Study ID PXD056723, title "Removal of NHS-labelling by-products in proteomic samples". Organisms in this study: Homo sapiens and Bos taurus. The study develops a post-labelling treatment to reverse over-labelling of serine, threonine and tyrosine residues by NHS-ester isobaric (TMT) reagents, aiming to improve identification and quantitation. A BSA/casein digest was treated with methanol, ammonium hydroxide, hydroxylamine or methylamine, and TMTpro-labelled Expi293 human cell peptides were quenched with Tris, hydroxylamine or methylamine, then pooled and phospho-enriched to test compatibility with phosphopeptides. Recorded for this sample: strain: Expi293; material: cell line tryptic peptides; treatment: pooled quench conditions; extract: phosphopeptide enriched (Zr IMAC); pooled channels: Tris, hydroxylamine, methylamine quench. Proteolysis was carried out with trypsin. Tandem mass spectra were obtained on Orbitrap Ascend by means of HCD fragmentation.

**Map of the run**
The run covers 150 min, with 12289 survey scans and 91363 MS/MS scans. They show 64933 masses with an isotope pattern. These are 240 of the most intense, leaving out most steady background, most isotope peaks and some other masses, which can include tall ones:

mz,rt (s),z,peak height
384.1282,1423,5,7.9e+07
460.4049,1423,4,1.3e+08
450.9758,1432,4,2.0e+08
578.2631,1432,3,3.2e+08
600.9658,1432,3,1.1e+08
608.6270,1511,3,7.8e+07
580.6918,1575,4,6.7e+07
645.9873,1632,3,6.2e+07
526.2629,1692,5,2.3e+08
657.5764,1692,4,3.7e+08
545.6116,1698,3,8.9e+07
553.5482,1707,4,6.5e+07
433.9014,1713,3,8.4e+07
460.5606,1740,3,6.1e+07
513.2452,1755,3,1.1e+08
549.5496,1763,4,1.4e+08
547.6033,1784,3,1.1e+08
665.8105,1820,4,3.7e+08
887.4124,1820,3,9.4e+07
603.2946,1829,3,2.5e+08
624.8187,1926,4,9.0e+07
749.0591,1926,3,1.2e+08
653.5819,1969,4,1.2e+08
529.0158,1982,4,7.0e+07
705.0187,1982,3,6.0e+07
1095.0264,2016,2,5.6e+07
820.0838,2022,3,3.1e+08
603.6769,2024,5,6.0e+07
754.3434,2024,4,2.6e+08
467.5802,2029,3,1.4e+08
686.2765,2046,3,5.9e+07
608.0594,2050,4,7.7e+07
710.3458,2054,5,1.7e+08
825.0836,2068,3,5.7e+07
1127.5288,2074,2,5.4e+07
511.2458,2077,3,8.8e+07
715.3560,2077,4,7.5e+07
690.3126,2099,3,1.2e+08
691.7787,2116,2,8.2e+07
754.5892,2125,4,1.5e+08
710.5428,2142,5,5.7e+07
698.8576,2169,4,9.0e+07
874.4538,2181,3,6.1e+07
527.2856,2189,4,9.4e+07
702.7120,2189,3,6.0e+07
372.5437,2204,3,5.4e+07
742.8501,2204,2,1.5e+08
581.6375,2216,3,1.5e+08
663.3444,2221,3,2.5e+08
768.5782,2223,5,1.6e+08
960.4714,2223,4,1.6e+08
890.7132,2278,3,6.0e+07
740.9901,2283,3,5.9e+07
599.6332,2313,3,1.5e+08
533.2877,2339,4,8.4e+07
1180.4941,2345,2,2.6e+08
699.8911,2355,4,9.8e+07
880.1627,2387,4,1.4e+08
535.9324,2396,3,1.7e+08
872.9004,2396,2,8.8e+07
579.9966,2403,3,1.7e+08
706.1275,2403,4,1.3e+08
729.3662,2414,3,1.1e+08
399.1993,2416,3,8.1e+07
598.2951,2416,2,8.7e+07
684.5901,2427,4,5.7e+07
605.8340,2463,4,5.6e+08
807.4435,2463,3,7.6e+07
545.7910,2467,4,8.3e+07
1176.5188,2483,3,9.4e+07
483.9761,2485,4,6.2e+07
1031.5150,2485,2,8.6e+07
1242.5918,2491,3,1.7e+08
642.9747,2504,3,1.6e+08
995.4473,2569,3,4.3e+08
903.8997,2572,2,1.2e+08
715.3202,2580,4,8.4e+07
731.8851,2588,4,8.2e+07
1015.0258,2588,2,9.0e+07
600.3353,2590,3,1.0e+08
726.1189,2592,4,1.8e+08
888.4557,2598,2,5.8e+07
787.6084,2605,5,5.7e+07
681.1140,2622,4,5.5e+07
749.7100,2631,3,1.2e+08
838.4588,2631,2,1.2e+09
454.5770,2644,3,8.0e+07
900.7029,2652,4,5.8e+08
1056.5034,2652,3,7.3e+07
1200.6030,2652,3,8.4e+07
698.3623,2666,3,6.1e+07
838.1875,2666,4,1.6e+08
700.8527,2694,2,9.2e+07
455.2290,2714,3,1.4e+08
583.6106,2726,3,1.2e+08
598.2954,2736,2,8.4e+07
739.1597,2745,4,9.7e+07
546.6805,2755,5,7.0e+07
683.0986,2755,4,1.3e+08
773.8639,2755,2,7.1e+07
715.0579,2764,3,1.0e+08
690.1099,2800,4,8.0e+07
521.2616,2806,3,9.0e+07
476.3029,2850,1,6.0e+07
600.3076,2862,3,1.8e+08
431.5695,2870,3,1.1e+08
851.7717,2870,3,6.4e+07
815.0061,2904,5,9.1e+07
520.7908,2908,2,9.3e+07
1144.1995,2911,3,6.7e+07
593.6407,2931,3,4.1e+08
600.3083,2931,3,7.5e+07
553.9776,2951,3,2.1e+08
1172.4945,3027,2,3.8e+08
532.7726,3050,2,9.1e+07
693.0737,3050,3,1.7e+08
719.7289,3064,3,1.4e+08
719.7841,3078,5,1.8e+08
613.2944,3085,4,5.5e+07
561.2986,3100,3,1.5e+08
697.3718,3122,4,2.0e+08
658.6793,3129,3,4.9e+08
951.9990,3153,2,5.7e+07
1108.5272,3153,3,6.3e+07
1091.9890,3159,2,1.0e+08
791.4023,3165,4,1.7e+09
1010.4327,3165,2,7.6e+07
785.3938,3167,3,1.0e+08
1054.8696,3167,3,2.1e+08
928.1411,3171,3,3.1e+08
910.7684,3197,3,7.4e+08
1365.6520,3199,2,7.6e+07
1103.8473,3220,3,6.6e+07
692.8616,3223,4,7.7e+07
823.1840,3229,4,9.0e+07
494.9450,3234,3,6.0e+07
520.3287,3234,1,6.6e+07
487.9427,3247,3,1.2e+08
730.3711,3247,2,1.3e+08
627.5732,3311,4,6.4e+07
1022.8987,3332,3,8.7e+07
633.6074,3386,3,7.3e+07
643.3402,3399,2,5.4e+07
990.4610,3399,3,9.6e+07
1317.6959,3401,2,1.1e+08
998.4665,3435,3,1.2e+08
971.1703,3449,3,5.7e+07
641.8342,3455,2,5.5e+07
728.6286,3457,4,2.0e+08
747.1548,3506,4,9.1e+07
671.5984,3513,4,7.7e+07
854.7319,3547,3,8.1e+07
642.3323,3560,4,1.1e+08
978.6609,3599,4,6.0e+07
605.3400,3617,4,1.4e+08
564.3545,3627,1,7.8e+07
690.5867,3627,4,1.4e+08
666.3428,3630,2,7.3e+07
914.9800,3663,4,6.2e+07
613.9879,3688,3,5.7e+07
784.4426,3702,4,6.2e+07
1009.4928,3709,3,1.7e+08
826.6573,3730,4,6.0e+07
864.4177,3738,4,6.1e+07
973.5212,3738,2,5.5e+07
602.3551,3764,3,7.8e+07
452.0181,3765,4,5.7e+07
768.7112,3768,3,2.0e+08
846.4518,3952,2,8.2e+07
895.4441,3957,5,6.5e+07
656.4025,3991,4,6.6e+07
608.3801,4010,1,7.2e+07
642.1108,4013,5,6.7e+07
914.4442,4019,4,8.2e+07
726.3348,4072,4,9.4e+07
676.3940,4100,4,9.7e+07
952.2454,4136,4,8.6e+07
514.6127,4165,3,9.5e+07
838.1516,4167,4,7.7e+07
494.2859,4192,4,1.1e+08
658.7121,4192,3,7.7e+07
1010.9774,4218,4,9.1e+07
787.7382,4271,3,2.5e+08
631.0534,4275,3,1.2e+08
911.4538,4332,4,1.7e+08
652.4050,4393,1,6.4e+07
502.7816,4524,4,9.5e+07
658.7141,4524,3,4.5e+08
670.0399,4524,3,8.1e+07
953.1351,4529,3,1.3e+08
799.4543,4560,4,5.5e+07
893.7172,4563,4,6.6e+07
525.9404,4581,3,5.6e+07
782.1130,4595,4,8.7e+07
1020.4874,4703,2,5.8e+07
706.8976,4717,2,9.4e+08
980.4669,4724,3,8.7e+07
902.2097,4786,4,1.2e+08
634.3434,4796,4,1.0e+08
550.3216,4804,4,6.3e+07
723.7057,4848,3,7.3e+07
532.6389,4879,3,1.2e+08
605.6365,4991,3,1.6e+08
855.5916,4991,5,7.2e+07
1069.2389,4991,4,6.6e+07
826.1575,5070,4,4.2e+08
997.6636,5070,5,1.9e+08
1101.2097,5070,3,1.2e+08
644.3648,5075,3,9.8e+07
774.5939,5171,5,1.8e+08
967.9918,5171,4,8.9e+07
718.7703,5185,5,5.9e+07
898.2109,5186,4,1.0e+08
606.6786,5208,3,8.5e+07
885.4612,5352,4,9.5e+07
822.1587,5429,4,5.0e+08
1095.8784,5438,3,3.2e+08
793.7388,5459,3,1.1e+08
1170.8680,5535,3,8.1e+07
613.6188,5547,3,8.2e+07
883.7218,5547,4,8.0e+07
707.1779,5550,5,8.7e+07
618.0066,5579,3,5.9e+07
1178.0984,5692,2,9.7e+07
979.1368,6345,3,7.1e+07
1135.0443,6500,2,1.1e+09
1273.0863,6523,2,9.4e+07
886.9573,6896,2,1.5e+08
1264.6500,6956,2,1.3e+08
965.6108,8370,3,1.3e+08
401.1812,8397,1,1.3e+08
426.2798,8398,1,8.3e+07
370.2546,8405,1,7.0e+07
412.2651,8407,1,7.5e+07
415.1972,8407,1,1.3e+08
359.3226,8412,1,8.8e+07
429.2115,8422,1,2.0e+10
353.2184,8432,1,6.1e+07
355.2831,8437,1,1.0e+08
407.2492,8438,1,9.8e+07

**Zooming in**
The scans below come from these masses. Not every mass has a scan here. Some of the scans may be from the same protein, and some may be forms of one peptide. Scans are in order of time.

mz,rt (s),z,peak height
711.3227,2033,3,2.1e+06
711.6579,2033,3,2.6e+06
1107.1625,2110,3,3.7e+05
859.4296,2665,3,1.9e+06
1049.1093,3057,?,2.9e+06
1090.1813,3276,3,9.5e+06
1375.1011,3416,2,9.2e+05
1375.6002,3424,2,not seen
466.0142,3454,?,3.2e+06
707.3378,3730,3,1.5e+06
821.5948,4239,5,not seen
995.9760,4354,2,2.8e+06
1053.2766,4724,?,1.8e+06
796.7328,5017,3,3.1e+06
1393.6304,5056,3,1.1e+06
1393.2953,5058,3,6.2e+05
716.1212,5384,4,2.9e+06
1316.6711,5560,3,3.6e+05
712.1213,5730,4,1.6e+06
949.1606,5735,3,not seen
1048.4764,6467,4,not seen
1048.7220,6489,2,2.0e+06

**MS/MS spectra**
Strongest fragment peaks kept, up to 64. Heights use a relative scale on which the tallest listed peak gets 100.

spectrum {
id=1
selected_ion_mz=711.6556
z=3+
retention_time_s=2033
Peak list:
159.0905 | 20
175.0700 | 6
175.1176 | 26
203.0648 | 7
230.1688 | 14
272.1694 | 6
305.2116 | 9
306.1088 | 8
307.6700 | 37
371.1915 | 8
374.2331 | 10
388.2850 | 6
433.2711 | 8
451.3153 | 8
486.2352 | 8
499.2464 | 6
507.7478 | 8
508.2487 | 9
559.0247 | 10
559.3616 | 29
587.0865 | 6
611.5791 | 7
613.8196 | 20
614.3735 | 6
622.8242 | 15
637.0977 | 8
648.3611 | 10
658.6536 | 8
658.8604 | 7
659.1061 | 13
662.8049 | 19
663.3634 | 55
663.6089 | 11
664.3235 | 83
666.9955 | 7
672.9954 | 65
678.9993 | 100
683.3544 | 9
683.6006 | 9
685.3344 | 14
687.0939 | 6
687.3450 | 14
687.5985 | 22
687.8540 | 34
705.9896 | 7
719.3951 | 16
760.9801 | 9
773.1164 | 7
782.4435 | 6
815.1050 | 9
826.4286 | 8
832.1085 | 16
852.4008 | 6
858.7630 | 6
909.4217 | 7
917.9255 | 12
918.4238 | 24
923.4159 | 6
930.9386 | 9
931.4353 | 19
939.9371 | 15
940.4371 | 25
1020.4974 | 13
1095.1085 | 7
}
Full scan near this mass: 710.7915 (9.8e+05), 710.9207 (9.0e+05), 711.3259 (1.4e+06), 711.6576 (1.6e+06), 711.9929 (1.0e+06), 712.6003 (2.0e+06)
Assignments: immonium W = 159.09, y1 = 175.12, whole tag = 305.21, y5^2+ = 307.67, b1 = 433.27, y9-98^2+ = 507.75, y9-98^2+ isotope = 508.25, b3 = 648.36, y6-98 = 683.35, b4 = 719.40, b6 = 1020.50
Assignment: [+304.2071]-QNTAWDTETS[+79.9663]PRGER at M+1 - 65% or anything else - 35%

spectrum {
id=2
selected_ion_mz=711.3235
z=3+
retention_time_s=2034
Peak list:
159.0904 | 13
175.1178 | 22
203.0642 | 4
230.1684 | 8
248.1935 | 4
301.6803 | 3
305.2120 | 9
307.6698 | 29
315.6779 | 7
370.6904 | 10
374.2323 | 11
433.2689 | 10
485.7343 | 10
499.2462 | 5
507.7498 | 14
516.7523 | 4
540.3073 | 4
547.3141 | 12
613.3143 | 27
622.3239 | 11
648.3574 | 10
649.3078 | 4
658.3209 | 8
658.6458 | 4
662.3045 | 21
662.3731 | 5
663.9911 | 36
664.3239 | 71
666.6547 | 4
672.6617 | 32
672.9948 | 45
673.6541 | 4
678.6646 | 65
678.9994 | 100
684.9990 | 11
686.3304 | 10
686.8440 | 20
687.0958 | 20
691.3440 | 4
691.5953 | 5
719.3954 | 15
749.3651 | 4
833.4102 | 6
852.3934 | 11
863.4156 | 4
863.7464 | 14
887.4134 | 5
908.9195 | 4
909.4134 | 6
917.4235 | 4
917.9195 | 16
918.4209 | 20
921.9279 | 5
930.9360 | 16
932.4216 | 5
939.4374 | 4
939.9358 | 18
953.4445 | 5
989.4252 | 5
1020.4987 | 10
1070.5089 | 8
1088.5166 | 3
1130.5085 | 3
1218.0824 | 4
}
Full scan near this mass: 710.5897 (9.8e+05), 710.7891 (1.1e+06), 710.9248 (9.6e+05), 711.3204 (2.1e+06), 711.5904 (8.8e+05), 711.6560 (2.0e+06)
Assignments: immonium W = 159.09, y1 = 175.12, whole tag = 305.21, y5^2+ = 307.67, b1 = 433.27, y9-98^2+ = 507.75, b2 = 547.31, b3 = 648.36, prec-98^3+ = 678.66, prec-98^3+ isotope = 679.00, b4 = 719.40, b6 = 1020.50
Assignment: [+304.2071]-QNTAWDTETS[+79.9663]PRGER - 80% or [+304.2071]-QNTAWDT[+79.9663]ETSPRGER - 10% or [+304.2071]-QNTAWDTET[+79.9663]SPRGER - 5%

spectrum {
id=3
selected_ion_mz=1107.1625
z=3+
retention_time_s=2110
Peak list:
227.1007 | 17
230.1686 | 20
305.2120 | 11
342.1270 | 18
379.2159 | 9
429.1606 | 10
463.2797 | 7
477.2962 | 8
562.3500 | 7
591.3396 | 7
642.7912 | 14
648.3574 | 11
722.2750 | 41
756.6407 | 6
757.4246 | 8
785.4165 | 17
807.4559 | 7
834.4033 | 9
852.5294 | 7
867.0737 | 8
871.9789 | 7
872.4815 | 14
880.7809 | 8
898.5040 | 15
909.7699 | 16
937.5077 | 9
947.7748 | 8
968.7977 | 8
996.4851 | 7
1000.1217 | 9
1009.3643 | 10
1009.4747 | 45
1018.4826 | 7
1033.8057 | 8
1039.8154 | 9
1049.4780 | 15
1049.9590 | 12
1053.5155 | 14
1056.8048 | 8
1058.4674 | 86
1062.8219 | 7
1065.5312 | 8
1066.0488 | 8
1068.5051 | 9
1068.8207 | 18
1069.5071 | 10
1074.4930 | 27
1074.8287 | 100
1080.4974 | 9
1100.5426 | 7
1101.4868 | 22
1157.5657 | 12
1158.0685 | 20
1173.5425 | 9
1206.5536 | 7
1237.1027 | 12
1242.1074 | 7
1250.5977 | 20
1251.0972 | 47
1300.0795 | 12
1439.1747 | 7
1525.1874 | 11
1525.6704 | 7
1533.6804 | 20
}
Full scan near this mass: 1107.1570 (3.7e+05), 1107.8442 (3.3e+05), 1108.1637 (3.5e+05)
Assignments: whole tag = 305.21, internal PED = 342.13, internal PEDS = 429.16, b2 = 463.28, b3 = 591.34, b4 = 648.36, y7 = 722.28, a5 = 757.42, b5 = 785.42, b10^2+ = 807.46, b11^2+ = 871.98, b11^2+ isotope = 872.48, b6 = 898.50, b7-18 = 937.51, b14^2+ = 1065.53, prec-98^3+ = 1074.49, prec-98^3+ isotope = 1074.83, prec-17^3+ = 1101.49, b16-98^2+ = 1157.57, b16-98^2+ isotope = 1158.07, b16^2+ = 1206.55, b18-98^2+ = 1250.60, b18-98^2+ isotope = 1251.10
Assignment: [+304.2071]-GTQGHLGPEK[+304.2071]EEEES[+79.9663]DGEPEDSSTS - 90%

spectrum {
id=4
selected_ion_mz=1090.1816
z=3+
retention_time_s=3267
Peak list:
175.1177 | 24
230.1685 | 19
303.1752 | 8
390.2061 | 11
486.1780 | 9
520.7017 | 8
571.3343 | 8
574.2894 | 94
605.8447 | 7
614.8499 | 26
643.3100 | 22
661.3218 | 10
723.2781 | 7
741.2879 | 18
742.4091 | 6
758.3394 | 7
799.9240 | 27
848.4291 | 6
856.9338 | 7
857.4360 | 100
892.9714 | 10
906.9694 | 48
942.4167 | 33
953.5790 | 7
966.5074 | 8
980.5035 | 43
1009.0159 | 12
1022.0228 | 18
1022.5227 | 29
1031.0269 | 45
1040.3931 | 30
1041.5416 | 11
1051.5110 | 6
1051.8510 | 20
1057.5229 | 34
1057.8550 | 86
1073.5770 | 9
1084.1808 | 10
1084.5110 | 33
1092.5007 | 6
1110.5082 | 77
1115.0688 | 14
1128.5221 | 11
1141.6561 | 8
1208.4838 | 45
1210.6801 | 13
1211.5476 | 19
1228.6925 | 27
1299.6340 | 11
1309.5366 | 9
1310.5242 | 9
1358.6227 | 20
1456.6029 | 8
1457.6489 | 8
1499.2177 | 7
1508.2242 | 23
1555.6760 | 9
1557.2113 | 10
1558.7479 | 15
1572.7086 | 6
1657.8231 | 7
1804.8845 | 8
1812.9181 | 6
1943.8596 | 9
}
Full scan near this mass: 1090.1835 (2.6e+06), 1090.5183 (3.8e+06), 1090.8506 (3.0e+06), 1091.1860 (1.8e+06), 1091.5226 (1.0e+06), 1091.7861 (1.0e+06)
Assignments: y1 = 175.12, y2 = 303.18, y3 = 390.21, internal PGTDD = 486.18, y9^2+ = 520.70, b5^2+ = 571.33, y5 = 574.29, b6-18^2+ = 605.84, b6^2+ = 614.85, y6-98 = 643.31, y6-18 = 723.28, y6 = 741.29, b9^2+ = 742.41, y7-98 = 758.34, b10^2+ = 799.92, b11-18^2+ = 848.43, b11^2+ = 857.44, b12^2+ = 906.97, y9-98 = 942.42, b3 = 953.58, b13^2+ = 980.50, b14-18^2+ = 1022.02, b14-17^2+ = 1022.52, b14^2+ = 1031.03, y9 = 1040.39, prec-98^3+ = 1057.52, prec-98^3+ isotope = 1057.86, prec-18^3+ = 1084.18, prec-17^3+ = 1084.51, y11-98 = 1110.51, b16^2+ = 1115.07, b5 = 1141.66, y11 = 1208.48, b6-18 = 1210.68, y12-98 = 1211.55, b6 = 1228.69, y12 = 1309.54, y13-98 = 1358.62, y13 = 1456.60, y14 = 1555.68, y15-98 = 1572.71, b12 = 1812.92
Assignment: [+304.2071]-SK[+304.2071]ETSSPGTDDVFTPAPSDS[+79.9663]PSSQR - 98%

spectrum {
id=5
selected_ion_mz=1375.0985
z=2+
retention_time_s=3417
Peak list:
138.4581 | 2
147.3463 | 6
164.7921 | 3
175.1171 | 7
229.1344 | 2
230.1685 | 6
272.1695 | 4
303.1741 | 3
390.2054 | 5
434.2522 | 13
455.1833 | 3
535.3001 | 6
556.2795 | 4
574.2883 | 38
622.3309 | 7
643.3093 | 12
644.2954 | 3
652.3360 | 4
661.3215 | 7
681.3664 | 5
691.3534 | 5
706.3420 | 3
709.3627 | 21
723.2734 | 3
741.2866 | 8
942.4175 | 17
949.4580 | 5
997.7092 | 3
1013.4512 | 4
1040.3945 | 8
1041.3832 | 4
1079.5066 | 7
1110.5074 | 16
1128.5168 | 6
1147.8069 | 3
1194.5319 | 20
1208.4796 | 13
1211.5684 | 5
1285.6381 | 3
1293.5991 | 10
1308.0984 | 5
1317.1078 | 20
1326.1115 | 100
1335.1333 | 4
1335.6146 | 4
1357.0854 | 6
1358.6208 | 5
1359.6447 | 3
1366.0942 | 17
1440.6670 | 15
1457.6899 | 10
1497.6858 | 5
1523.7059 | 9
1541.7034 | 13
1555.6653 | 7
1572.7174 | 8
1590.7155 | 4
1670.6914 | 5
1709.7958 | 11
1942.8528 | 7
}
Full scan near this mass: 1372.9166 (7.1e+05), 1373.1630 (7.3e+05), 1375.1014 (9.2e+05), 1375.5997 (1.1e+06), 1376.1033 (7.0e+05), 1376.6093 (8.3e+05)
Compared with scan 4, this peptide measures about 519.34 Da lighter. The peaks in common include scan 4's y1, y2, y3, y5, y6, y9, y11 and y14. Moved by the same mass: that scan's b5 to 622.33 (b3 here), b6 to 709.36 (b4 here), b12 to 1293.60 (b10 here).
Assignments: y1 = 175.12, y2 = 303.17, y3 = 390.21, b1 = 434.25, b2 = 535.30, y5-18 = 556.28, y5 = 574.29, b3 = 622.33, y6-98 = 643.31, a4 = 681.37, b4-18 = 691.35, b4 = 709.36, y6-18 = 723.27, y6 = 741.29, y9-98 = 942.42, y10-98 = 1013.45, y9 = 1040.39, b8 = 1079.51, y11-98 = 1110.51, b9 = 1194.53, y11 = 1208.48, b10 = 1293.60, prec-98^2+ = 1326.11, y13-98 = 1358.62, prec-18^2+ = 1366.09, b11 = 1440.67, y14-98 = 1457.69, b12-18 = 1523.71, b12 = 1541.70, y14 = 1555.67, y15-98 = 1572.72, y15 = 1670.69, b14 = 1709.80, y19-98 = 1942.85
Assignment: [+304.2071]-ETSSPGTDDVFTPAPSDS[+79.9663]PSSQR - 98%

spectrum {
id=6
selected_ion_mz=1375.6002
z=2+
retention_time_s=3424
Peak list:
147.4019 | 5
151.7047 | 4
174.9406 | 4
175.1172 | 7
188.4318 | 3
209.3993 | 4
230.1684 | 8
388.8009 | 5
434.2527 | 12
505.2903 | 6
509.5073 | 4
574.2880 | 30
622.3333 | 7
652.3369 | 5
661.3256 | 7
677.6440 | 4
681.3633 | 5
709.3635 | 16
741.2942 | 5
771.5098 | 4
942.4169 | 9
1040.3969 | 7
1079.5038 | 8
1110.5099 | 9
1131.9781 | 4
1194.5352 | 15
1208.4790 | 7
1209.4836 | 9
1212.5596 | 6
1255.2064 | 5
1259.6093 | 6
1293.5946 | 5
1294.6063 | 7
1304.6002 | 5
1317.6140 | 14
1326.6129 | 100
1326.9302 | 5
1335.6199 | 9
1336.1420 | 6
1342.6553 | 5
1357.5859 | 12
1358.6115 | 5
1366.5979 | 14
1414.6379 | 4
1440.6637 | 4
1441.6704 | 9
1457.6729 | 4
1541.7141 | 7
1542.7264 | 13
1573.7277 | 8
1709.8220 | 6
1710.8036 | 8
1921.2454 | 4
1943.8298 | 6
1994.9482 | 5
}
Assignments: y1 = 175.12, b1 = 434.25, y5 = 574.29, b3 = 622.33, a4 = 681.36, b4 = 709.36, y6 = 741.29, y9-98 = 942.42, y9 = 1040.40, b8 = 1079.50, y11-98 = 1110.51, b9 = 1194.54, y11 = 1208.48, y11 isotope = 1209.48, b10 = 1293.59, b10 isotope = 1294.61, y13-98 = 1358.61, prec-17^2+ = 1366.60, b11 = 1440.66, b11 isotope = 1441.67, y14-98 = 1457.67, b12 = 1541.71, b12 isotope = 1542.73, b14 = 1709.82
Assignment: [+304.2071]-ETSSPGTDDVFTPAPSDS[+79.9663]PSSQR at M+1 - 65% or [+304.2071]-ETSSPGTDDVFTPAPS[+79.9663]DSPSSQR at M+1 - 35%

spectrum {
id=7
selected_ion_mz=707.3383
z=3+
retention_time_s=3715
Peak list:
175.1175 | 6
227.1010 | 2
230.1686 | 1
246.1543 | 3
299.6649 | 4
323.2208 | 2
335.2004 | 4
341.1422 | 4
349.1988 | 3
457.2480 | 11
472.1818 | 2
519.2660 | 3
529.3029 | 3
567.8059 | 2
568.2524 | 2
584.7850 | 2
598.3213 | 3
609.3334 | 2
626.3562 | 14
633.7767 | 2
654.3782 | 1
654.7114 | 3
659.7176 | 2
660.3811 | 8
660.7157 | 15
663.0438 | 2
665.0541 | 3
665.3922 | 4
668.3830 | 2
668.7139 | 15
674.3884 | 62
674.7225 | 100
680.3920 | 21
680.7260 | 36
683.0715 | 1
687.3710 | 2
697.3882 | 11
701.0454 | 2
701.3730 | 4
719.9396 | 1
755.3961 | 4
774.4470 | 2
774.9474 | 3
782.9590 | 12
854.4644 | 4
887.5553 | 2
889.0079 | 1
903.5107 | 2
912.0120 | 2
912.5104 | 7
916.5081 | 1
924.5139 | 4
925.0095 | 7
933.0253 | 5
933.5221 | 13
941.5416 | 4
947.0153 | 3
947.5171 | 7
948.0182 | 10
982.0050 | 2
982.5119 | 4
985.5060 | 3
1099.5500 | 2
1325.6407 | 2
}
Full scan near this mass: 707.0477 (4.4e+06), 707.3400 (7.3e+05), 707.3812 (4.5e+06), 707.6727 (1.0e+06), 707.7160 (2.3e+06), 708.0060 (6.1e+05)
Assignments: y1 = 175.12, b3-98^2+ = 299.66, b4-98^2+ = 349.20, b7-98^2+ = 519.27, b2 = 529.30, b7^2+ = 568.25, b8-98^2+ = 584.79, b3-98 = 598.32, y6-17 = 609.33, y6 = 626.36, b8^2+ = 633.78, b4-98 = 697.39, y7 = 755.40, y8 = 854.46, y9 = 985.51, y10 = 1099.55, y12 = 1325.64
Assignment: [+304.2071]-SHS[+79.9663]VPENMVEPPLSGR - 50% or [+304.2071]-S[+79.9663]HSVPENMVEPPLSGR - 40%

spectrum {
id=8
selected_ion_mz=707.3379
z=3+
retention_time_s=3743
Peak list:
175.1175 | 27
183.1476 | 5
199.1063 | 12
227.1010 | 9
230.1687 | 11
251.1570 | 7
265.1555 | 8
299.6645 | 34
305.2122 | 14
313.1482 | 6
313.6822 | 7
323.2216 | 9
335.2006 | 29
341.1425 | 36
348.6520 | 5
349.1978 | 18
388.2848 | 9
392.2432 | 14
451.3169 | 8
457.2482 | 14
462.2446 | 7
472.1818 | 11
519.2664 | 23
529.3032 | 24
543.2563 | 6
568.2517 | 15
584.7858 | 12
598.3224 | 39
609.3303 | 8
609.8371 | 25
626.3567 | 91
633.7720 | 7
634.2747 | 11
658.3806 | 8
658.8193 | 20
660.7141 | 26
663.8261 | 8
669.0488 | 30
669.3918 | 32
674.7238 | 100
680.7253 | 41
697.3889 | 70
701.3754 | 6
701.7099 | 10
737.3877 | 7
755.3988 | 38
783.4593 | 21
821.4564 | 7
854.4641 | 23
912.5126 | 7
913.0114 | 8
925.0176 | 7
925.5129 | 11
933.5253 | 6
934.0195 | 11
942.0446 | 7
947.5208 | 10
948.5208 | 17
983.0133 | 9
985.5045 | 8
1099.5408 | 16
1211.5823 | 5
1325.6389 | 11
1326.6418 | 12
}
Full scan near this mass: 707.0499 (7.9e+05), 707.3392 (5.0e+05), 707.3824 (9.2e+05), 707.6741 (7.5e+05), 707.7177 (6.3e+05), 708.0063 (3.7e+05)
Assignments: y1 = 175.12, internal PE-28 = 199.11, internal PE = 227.10, b2^2+ = 265.16, b3-98^2+ = 299.66, whole tag = 305.21, y6^2+ = 313.68, internal PEN = 341.14, b3^2+ = 348.65, b4-98^2+ = 349.20, b1 = 392.24, b6-98^2+ = 462.24, internal PENM = 472.18, b7-98^2+ = 519.27, b2 = 529.30, b7^2+ = 568.25, b8-98^2+ = 584.79, b3-98 = 598.32, y6-17 = 609.33, y6 = 626.36, b8^2+ = 633.77, b4-98 = 697.39, y7-18 = 737.39, y7 = 755.40, y8 = 854.46, y9 = 985.50, y10 = 1099.54, y12 = 1325.64, y12 isotope = 1326.64
Assignment: [+304.2071]-SHS[+79.9663]VPENMVEPPLSGR - 95%

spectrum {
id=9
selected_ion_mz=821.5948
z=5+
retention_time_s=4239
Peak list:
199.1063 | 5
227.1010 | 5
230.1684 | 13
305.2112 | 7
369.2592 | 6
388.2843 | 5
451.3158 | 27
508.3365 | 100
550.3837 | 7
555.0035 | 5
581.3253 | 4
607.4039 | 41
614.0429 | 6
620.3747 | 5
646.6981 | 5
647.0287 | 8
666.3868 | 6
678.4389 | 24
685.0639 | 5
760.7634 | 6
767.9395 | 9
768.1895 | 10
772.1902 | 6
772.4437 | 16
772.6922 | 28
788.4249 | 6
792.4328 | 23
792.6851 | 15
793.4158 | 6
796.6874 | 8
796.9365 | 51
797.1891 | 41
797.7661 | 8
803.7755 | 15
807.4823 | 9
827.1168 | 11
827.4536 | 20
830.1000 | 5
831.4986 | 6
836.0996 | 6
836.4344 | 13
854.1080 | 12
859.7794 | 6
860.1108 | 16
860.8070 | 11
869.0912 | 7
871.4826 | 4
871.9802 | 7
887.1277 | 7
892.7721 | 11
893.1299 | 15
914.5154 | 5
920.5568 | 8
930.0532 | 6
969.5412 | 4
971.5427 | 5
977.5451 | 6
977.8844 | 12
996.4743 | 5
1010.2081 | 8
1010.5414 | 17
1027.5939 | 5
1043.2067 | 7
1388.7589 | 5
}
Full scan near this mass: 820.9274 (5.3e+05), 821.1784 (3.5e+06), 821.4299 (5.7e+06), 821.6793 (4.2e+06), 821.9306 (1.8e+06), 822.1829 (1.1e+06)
Assignments: no assignments
Assignment: no reliable match

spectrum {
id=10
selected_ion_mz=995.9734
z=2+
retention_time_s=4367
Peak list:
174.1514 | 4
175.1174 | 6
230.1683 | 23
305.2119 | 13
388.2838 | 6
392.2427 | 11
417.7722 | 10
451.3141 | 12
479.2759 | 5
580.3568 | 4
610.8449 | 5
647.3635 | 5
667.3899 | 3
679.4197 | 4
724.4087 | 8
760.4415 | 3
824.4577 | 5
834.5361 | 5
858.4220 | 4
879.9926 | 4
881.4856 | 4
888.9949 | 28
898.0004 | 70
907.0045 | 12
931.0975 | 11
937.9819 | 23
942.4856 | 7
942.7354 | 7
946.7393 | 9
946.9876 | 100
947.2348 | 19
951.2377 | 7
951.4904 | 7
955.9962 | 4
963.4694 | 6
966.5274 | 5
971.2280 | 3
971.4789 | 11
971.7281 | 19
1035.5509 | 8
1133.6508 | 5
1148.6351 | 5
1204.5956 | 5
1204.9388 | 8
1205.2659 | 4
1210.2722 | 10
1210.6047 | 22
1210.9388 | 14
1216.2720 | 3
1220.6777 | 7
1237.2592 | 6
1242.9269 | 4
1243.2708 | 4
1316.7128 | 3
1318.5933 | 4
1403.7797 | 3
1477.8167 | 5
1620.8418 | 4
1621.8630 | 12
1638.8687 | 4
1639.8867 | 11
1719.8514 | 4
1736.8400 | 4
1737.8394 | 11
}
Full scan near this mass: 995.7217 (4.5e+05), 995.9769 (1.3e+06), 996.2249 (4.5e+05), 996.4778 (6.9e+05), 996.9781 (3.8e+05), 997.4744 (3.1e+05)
Assignments: whole tag = 305.21, b1 = 392.24, y1 = 451.31, b2 = 479.28, y2 = 580.36, b4-98 = 647.36, y3 = 667.39, y4 = 724.41, b5-98 = 760.44, b5 = 858.42, prec-98^2+ = 946.99, y6 = 966.53, y7-98 = 1035.55, y8-98 = 1148.64
Assignment: [+304.2071]-SSS[+79.9663]VLS[+79.9663]LEGSEK[+304.2071] - 95%

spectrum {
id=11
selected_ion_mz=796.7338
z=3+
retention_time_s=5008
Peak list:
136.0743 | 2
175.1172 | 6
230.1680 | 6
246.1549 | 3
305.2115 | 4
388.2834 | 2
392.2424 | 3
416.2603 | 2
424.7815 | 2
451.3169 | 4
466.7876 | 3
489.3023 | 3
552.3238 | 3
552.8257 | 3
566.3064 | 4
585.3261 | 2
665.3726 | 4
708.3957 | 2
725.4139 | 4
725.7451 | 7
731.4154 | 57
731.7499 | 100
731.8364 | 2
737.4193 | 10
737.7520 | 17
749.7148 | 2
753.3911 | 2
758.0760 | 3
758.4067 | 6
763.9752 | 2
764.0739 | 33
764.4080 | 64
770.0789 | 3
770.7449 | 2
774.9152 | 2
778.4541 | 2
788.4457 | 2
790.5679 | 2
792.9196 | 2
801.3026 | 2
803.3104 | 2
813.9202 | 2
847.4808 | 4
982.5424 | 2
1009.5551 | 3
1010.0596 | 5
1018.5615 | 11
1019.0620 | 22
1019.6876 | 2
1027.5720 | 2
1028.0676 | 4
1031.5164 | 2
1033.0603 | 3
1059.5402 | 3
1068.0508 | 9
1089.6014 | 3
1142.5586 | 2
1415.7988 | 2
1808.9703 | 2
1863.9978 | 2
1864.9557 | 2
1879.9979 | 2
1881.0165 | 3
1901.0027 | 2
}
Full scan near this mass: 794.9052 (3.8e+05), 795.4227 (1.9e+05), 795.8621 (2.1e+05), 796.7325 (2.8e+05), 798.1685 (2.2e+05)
Assignments: y1 = 175.12, y2 = 246.15, whole tag = 305.21, b1 = 392.24, y4 = 416.26, y5^2+ = 424.78, y6^2+ = 489.30, y8-98^2+ = 552.32, y8-98^2+ isotope = 552.83, b3 = 566.31, b4 = 665.37, prec-98^3+ = 764.07, prec-98^3+ isotope = 764.41, b5 = 778.45, b6-98 = 847.48, b8-98 = 1089.60
Assignment: [+304.2071]-SSSVLS[+79.9663]LEGS[+79.9663]EK[+304.2071]GLAR - 99%

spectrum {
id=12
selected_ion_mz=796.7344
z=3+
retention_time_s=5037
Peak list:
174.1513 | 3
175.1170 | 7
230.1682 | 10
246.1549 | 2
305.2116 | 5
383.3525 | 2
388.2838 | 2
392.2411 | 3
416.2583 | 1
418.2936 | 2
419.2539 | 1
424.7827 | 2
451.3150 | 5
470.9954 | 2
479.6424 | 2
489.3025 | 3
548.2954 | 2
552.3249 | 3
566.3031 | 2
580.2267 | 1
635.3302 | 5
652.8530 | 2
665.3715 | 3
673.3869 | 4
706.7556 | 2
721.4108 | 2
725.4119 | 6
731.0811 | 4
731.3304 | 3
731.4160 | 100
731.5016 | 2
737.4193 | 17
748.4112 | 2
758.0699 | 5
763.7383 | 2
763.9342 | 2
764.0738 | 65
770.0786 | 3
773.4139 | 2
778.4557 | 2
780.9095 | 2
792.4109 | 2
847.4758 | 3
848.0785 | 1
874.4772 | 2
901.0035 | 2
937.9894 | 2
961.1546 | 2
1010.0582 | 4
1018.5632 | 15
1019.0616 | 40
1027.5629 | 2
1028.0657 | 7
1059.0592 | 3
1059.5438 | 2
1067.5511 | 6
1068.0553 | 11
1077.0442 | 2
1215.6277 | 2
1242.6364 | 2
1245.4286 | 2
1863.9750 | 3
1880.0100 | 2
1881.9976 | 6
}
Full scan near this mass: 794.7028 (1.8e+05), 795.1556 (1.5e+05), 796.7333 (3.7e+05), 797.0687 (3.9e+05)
The same precursor as scan 11 and at about the same time. Recurring here: scan 11's b3, b4, b5, y1, y2, y4, y5^2+ and y6^2+.
Assignments: y1 = 175.12, y2 = 246.15, whole tag = 305.21, b1 = 392.24, y4 = 416.26, y5^2+ = 424.78, y6^2+ = 489.30, b3-18 = 548.30, y8-98^2+ = 552.32, b3 = 566.30, b4 = 665.37, y10-98^2+ = 673.39, prec-98^3+ = 764.07, b5 = 778.46, b6-98 = 847.48, b12-98^2+ = 937.99
Assignment: [+304.2071]-SSSVLS[+79.9663]LEGS[+79.9663]EK[+304.2071]GLAR - 99%

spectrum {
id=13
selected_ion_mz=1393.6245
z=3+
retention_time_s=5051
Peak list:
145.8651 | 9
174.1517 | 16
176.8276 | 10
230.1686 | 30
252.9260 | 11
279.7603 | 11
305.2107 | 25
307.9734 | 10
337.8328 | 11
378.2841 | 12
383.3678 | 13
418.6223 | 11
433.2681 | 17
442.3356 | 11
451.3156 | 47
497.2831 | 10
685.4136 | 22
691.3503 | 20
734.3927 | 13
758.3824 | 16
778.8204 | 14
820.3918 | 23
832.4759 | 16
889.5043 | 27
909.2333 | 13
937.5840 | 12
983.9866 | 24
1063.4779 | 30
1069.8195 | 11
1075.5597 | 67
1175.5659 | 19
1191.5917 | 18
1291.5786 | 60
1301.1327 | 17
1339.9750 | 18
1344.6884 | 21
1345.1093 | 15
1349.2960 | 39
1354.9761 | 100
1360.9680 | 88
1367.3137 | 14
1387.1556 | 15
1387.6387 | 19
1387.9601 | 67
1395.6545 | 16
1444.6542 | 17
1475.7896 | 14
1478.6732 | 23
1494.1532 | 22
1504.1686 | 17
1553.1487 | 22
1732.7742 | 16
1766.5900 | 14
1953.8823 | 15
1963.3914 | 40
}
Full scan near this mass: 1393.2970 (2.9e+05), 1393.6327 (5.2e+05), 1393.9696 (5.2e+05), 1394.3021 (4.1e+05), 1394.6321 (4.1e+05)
Assignments: whole tag = 305.21, b1 = 433.27, y1 = 451.32, y3 = 685.41, b3 = 691.35, internal DGEK[+304.2071] = 734.39, b4 = 820.39, y4 = 832.48, y5 = 889.50, b12^2+ = 983.99, b6 = 1063.48, y7 = 1075.56, b8 = 1291.58
Assignment: [+304.2071]-QEEEQDLDGEK[+304.2071]GPSS[+79.9663]EGPEEEDGEGFSFK[+304.2071] at M+1 - 45% or [+304.2071]-QEEEQDLDGEK[+304.2071]GPS[+79.9663]SEGPEEEDGEGFSFK[+304.2071] at M+1 - 40%

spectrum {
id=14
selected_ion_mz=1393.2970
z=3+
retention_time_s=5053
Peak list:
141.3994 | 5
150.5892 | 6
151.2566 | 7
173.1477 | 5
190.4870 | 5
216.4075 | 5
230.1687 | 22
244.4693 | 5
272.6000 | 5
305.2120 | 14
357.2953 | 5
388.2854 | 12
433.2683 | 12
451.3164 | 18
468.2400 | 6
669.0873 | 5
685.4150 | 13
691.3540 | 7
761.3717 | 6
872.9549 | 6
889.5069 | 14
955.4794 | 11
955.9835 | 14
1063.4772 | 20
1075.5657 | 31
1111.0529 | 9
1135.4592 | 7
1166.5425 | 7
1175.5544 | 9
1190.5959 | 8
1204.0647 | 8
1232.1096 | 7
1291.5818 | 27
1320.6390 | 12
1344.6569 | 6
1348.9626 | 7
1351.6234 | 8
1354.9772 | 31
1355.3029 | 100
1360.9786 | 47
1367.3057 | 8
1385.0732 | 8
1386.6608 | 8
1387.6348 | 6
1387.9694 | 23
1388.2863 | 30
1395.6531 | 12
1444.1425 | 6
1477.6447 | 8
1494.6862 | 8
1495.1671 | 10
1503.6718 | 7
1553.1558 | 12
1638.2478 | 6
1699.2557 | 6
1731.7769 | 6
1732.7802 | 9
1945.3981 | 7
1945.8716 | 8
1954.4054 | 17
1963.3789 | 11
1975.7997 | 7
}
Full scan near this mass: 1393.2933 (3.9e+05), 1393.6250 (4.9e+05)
Assignments: whole tag = 305.21, b1 = 433.27, y1 = 451.32, y3 = 685.42, b3 = 691.35, y5 = 889.51, b11^2+ = 955.48, b11^2+ isotope = 955.98, b6 = 1063.48, y7 = 1075.57, y8 = 1190.60, b8 = 1291.58, prec-17^3+ = 1387.63, prec-17^3+ isotope = 1387.97, y21^2+ = 1444.14, b10 = 1477.64, y13 = 1731.78, y13 isotope = 1732.78
Assignment: [+304.2071]-QEEEQDLDGEK[+304.2071]GPSS[+79.9663]EGPEEEDGEGFSFK[+304.2071] - 45% or [+304.2071]-QEEEQDLDGEK[+304.2071]GPS[+79.9663]SEGPEEEDGEGFSFK[+304.2071] - 45%

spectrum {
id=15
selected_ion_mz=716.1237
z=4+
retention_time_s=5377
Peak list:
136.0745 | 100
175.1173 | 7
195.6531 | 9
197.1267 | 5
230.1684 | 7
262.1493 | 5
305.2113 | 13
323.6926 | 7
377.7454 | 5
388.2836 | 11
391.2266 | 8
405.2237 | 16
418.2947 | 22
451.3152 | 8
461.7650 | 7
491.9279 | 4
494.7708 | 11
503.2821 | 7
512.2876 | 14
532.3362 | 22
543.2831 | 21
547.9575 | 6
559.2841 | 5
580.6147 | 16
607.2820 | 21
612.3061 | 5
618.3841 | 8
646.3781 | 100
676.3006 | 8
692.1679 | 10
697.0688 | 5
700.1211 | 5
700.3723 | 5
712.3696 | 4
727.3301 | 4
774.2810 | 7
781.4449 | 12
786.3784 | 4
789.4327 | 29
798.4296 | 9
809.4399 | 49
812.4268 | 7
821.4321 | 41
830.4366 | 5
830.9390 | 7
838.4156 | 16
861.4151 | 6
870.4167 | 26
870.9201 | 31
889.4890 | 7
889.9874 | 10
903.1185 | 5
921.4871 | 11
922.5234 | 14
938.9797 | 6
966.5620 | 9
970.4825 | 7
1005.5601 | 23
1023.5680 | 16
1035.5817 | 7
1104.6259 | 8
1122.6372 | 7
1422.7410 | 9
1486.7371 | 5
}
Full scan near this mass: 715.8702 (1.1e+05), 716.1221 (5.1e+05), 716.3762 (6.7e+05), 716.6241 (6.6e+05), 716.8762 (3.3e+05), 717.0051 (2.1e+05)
Assignments: immonium Y = 136.07, y1 = 175.12, internal VP = 197.13, y2 = 262.15, whole tag = 305.21, internal VPAH = 405.22, b1 = 418.29, b2 = 532.34, y5-64 = 543.28, y12^3+ = 580.61, y5 = 607.28, a3 = 618.38, b3 = 646.38, y6-98 = 676.30, prec-64^4+ = 700.12, prec-64^4+ isotope = 700.37, y6 = 774.28, a4 = 781.44, y10^2+ = 786.38, b4 = 809.44, y12-98^2+ = 821.43, y12-64^2+ = 838.42, y12-18^2+ = 861.42, y12^2+ = 870.42, y12^2+ isotope = 870.92, y14-98^2+ = 921.49, b5 = 922.52, internal PAHK[+304.2071]LD = 966.56, y14^2+ = 970.48, b6-18 = 1005.56, b6 = 1023.57, b7-18 = 1104.63, b7 = 1122.64
Assignment: [+304.2071]-INNYLTVPAHK[+304.2071]LDS[+79.9663]PTM[+15.9949]SR - 99%

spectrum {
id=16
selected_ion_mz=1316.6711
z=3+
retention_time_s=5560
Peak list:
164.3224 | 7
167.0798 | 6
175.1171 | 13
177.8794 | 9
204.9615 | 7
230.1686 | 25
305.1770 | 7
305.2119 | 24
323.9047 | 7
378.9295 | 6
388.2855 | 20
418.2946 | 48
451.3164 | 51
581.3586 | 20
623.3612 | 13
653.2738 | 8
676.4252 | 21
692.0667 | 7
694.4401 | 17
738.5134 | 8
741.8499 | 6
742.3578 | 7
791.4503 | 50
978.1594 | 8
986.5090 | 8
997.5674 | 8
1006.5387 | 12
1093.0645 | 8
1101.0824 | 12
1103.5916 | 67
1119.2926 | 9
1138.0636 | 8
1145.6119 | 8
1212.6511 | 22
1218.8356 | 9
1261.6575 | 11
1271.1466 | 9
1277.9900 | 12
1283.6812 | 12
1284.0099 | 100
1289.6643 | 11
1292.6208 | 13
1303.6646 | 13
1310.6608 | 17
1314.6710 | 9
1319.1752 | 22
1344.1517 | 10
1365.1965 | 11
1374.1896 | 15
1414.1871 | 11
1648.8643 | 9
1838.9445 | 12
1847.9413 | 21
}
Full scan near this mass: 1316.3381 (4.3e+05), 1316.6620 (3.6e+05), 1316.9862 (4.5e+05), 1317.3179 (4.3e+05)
Assignments: whole tag = 305.21, b1 = 418.29, y1 = 451.32, b2 = 581.36, y3 = 623.36, b3-18 = 676.43, b3 = 694.44, y5 = 791.45, y8 = 1006.54, b15-98^2+ = 1101.08, y9 = 1103.59, b8-98 = 1212.65, y11 = 1261.66, b8-18 = 1292.62, prec-17^3+ = 1310.66, y23^2+ = 1319.18, b22-17^2+ = 1414.19
Assignment: [+304.2071]-IYIS[+79.9663]NTFSPSK[+304.2071]AEGDSAGTAGTPGGTPAGDK[+304.2071] at M+1 - 45% or [+304.2071]-IYISNTFS[+79.9663]PSK[+304.2071]AEGDSAGTAGTPGGTPAGDK[+304.2071] at M+1 - 25% or [+304.2071]-IYISNT[+79.9663]FSPSK[+304.2071]AEGDSAGTAGTPGGTPAGDK[+304.2071] at M+1 - 20%

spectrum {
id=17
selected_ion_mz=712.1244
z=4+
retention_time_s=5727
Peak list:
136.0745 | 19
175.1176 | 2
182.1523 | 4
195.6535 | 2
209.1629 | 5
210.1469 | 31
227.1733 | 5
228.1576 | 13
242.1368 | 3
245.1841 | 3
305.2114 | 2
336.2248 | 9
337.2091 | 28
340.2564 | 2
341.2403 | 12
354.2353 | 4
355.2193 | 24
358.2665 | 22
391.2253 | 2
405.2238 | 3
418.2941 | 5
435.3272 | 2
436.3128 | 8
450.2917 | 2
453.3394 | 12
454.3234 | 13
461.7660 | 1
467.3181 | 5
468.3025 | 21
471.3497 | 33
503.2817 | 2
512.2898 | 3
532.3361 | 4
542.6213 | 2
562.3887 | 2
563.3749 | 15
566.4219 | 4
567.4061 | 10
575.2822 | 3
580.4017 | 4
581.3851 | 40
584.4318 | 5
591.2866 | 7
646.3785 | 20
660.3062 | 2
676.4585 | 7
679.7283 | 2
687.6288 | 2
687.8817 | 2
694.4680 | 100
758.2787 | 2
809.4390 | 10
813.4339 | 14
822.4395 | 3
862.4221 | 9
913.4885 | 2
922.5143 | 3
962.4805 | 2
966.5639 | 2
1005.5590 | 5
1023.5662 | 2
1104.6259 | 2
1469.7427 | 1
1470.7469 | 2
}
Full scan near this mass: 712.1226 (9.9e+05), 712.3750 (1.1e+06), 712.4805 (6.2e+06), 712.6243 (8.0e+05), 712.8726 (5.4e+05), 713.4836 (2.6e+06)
Against scan 15, this peptide measures about 16.00 Da lighter. The peaks in common include that scan's b1, b2, b3, b4, b5, b6 and y1. Moved by the same mass, divided by the ion's charge: scan 15's y5 to 591.29, y6 to 758.28, y12^2+ to 862.42, y12^3+ to 575.28, y14^2+ to 962.48.
Assignments: immonium Y = 136.07, y1 = 175.12, whole tag = 305.21, b1 = 418.29, b2 = 532.34, y12^3+ = 575.28, y5 = 591.29, b3 = 646.38, y6-98 = 660.31, prec-98^4+ = 687.63, prec-98^4+ isotope = 687.88, y6 = 758.28, b4 = 809.44, y12-98^2+ = 813.43, y12^2+ = 862.42, y14-98^2+ = 913.49, b5 = 922.51, y14^2+ = 962.48, b6-18 = 1005.56, b6 = 1023.57, b7-18 = 1104.63
Assignment: [+304.2071]-INNYLTVPAHK[+304.2071]LDS[+79.9663]PTMSR - 98%

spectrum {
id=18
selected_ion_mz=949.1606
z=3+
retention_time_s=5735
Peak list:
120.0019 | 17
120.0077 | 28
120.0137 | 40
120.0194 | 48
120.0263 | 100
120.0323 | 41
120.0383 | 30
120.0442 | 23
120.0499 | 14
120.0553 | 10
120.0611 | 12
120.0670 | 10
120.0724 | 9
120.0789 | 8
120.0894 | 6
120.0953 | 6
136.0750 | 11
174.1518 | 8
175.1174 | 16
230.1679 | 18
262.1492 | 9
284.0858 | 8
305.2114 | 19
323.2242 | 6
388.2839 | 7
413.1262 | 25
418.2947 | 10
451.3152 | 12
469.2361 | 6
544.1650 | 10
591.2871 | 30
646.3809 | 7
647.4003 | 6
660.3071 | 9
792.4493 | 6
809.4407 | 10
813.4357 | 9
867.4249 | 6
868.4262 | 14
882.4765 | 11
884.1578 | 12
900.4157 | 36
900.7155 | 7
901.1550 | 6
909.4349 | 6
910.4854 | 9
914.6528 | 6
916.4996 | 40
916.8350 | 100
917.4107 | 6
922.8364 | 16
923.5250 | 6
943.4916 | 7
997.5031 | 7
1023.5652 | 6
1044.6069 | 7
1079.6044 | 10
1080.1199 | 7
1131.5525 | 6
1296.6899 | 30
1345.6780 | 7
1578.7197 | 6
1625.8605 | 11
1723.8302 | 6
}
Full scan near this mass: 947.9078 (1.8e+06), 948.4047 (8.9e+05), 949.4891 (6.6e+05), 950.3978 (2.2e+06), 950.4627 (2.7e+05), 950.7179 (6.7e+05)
Same neutral mass as scan 17, in a different charge state and at about the same time. The peaks in common include that scan's b1, b3, b4, b6, y1 and y5.
Assignments: immonium Y = 136.08, y1 = 175.12, y2 = 262.15, whole tag = 305.21, b1 = 418.29, y5 = 591.29, b3 = 646.38, y6-98 = 660.31, b4 = 809.44, y12-98^2+ = 813.44, prec-98^3+ = 916.50, prec-98^3+ isotope = 916.84, prec-17^3+ = 943.49, b6 = 1023.57, b13^2+ = 1044.61, y12-98 = 1625.86, y12 = 1723.83
Assignment: [+304.2071]-INNYLTVPAHK[+304.2071]LDS[+79.9663]PTMSR - 98%

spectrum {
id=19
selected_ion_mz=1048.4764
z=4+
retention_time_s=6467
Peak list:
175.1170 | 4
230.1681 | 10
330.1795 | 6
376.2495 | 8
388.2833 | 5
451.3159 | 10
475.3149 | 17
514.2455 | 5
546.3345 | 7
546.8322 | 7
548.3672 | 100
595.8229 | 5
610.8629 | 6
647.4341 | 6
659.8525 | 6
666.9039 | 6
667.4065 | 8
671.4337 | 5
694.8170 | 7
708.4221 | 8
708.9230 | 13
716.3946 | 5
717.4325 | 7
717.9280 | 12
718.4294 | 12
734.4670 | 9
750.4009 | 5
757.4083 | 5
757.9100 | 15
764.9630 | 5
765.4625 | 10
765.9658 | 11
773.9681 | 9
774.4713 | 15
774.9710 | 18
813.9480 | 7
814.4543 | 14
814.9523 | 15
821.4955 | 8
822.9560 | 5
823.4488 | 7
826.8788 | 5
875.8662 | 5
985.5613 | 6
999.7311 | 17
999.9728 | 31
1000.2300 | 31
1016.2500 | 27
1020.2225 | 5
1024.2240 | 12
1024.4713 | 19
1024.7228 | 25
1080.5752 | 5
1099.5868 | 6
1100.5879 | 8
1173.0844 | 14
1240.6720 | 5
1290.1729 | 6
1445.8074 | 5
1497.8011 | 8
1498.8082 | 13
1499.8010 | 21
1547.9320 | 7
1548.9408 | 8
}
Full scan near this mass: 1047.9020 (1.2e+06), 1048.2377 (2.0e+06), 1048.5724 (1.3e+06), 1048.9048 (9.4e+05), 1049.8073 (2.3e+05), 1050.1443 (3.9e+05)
Assignments: y1 = 175.12, y5^2+ = 330.18, b1 = 376.25, b2 = 475.31, b4 = 671.43, y12^2+ = 694.82
Assignment: [+304.2071]-AVPVTS[+79.9663]FTYINEDFRTESPPS[+79.9663]PSSDVEDAREQR - 10% or [+304.2071]-AVPVTSFTYINEDFRTES[+79.9663]PPS[+79.9663]PSSDVEDAREQR - 10% or [+304.2071]-AVPVT[+79.9663]SFTYINEDFRTESPPS[+79.9663]PSSDVEDAREQR - 10% or [+304.2071]-AVPVTS[+79.9663]FTYINEDFRTES[+79.9663]PPSPSSDVEDAREQR - 5% or anything else - 65%

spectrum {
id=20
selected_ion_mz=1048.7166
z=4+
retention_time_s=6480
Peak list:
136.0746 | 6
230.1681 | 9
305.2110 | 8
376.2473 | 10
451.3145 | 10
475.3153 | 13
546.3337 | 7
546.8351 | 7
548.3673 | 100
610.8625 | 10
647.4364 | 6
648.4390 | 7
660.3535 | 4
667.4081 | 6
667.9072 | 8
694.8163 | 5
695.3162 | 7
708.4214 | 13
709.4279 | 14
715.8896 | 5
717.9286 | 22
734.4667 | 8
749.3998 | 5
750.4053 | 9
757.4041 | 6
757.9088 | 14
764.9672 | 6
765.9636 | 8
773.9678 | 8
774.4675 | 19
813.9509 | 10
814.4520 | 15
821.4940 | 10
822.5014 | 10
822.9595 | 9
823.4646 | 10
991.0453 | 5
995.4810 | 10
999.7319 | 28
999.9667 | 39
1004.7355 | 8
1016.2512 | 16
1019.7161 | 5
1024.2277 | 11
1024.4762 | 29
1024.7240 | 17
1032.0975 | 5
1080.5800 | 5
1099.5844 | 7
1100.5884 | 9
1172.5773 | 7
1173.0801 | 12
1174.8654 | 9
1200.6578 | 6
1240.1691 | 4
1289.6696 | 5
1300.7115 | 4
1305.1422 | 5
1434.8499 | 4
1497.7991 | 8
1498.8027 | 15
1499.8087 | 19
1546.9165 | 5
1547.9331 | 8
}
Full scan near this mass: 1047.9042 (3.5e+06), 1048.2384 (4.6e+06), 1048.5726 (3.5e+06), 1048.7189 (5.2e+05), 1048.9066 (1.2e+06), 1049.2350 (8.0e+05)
Assignments: no assignments
Assignment: no reliable match

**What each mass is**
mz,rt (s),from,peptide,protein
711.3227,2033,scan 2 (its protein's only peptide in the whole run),[+304.2071]-QNTAWDTETS[+79.9663]PRGER (site uncertain),TNRC6A (rests on one peptide)
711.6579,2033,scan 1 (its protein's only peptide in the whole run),[+304.2071]-QNTAWDTETS[+79.9663]PRGER at M+1 (uncertain),"TNRC6A, if the peptide is right (rests on one peptide)"
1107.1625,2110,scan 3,[+304.2071]-GTQGHLGPEK[+304.2071]EEEES[+79.9663]DGEPEDSSTS,DIS3L2
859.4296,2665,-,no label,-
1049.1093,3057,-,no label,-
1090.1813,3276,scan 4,[+304.2071]-SK[+304.2071]ETSSPGTDDVFTPAPSDS[+79.9663]PSSQR,SLC9A1
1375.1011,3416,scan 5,[+304.2071]-ETSSPGTDDVFTPAPSDS[+79.9663]PSSQR,SLC9A1
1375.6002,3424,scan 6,[+304.2071]-ETSSPGTDDVFTPAPSDS[+79.9663]PSSQR at M+1 (site uncertain),SLC9A1
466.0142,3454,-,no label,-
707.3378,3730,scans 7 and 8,[+304.2071]-SHS[+79.9663]VPENMVEPPLSGR,PLEKHG3
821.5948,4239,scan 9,no label,-
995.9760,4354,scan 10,[+304.2071]-SSS[+79.9663]VLS[+79.9663]LEGSEK[+304.2071],PLEKHG3
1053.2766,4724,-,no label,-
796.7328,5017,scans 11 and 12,[+304.2071]-SSSVLS[+79.9663]LEGS[+79.9663]EK[+304.2071]GLAR,PLEKHG3
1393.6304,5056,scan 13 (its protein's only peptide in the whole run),[+304.2071]-QEEEQDLDGEK[+304.2071]GPSS[+79.9663]EGPEEEDGEGFSFK[+304.2071] at M+1 (site uncertain),MXRA7 (rests on one peptide)
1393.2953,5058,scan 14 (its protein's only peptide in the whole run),[+304.2071]-QEEEQDLDGEK[+304.2071]GPSS[+79.9663]EGPEEEDGEGFSFK[+304.2071] (site uncertain),MXRA7 (rests on one peptide)
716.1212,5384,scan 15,[+304.2071]-INNYLTVPAHK[+304.2071]LDS[+79.9663]PTM[+15.9949]SR,SLC9A1
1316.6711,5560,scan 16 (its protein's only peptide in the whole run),[+304.2071]-IYIS[+79.9663]NTFSPSK[+304.2071]AEGDSAGTAGTPGGTPAGDK[+304.2071] at M+1 (site uncertain),SMARCD2 (rests on one peptide)
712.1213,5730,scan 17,[+304.2071]-INNYLTVPAHK[+304.2071]LDS[+79.9663]PTMSR,SLC9A1
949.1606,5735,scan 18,[+304.2071]-INNYLTVPAHK[+304.2071]LDS[+79.9663]PTMSR,SLC9A1
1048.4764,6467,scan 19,[+304.2071]-AVPVTS[+79.9663]FTYINEDFRTESPPS[+79.9663]PSSDVEDAREQR (only a guess),"LZTS2, if the peptide is right"
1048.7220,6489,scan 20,no label,-

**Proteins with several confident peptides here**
- Scans 4, 5, 6, 15, 17 and 18: 3 peptides of Sodium/hydrogen exchanger 1 (SLC9A1, P19634). These scans cover residues 680-698 and 766-790 of its 815 residues.
- Scans 7, 8, 10, 11 and 12: 3 peptides of Pleckstrin homology domain-containing family G member 3 (PLEKHG3, A1L390). These scans cover residues 638-653 and 1079-1094 of its 1219 residues.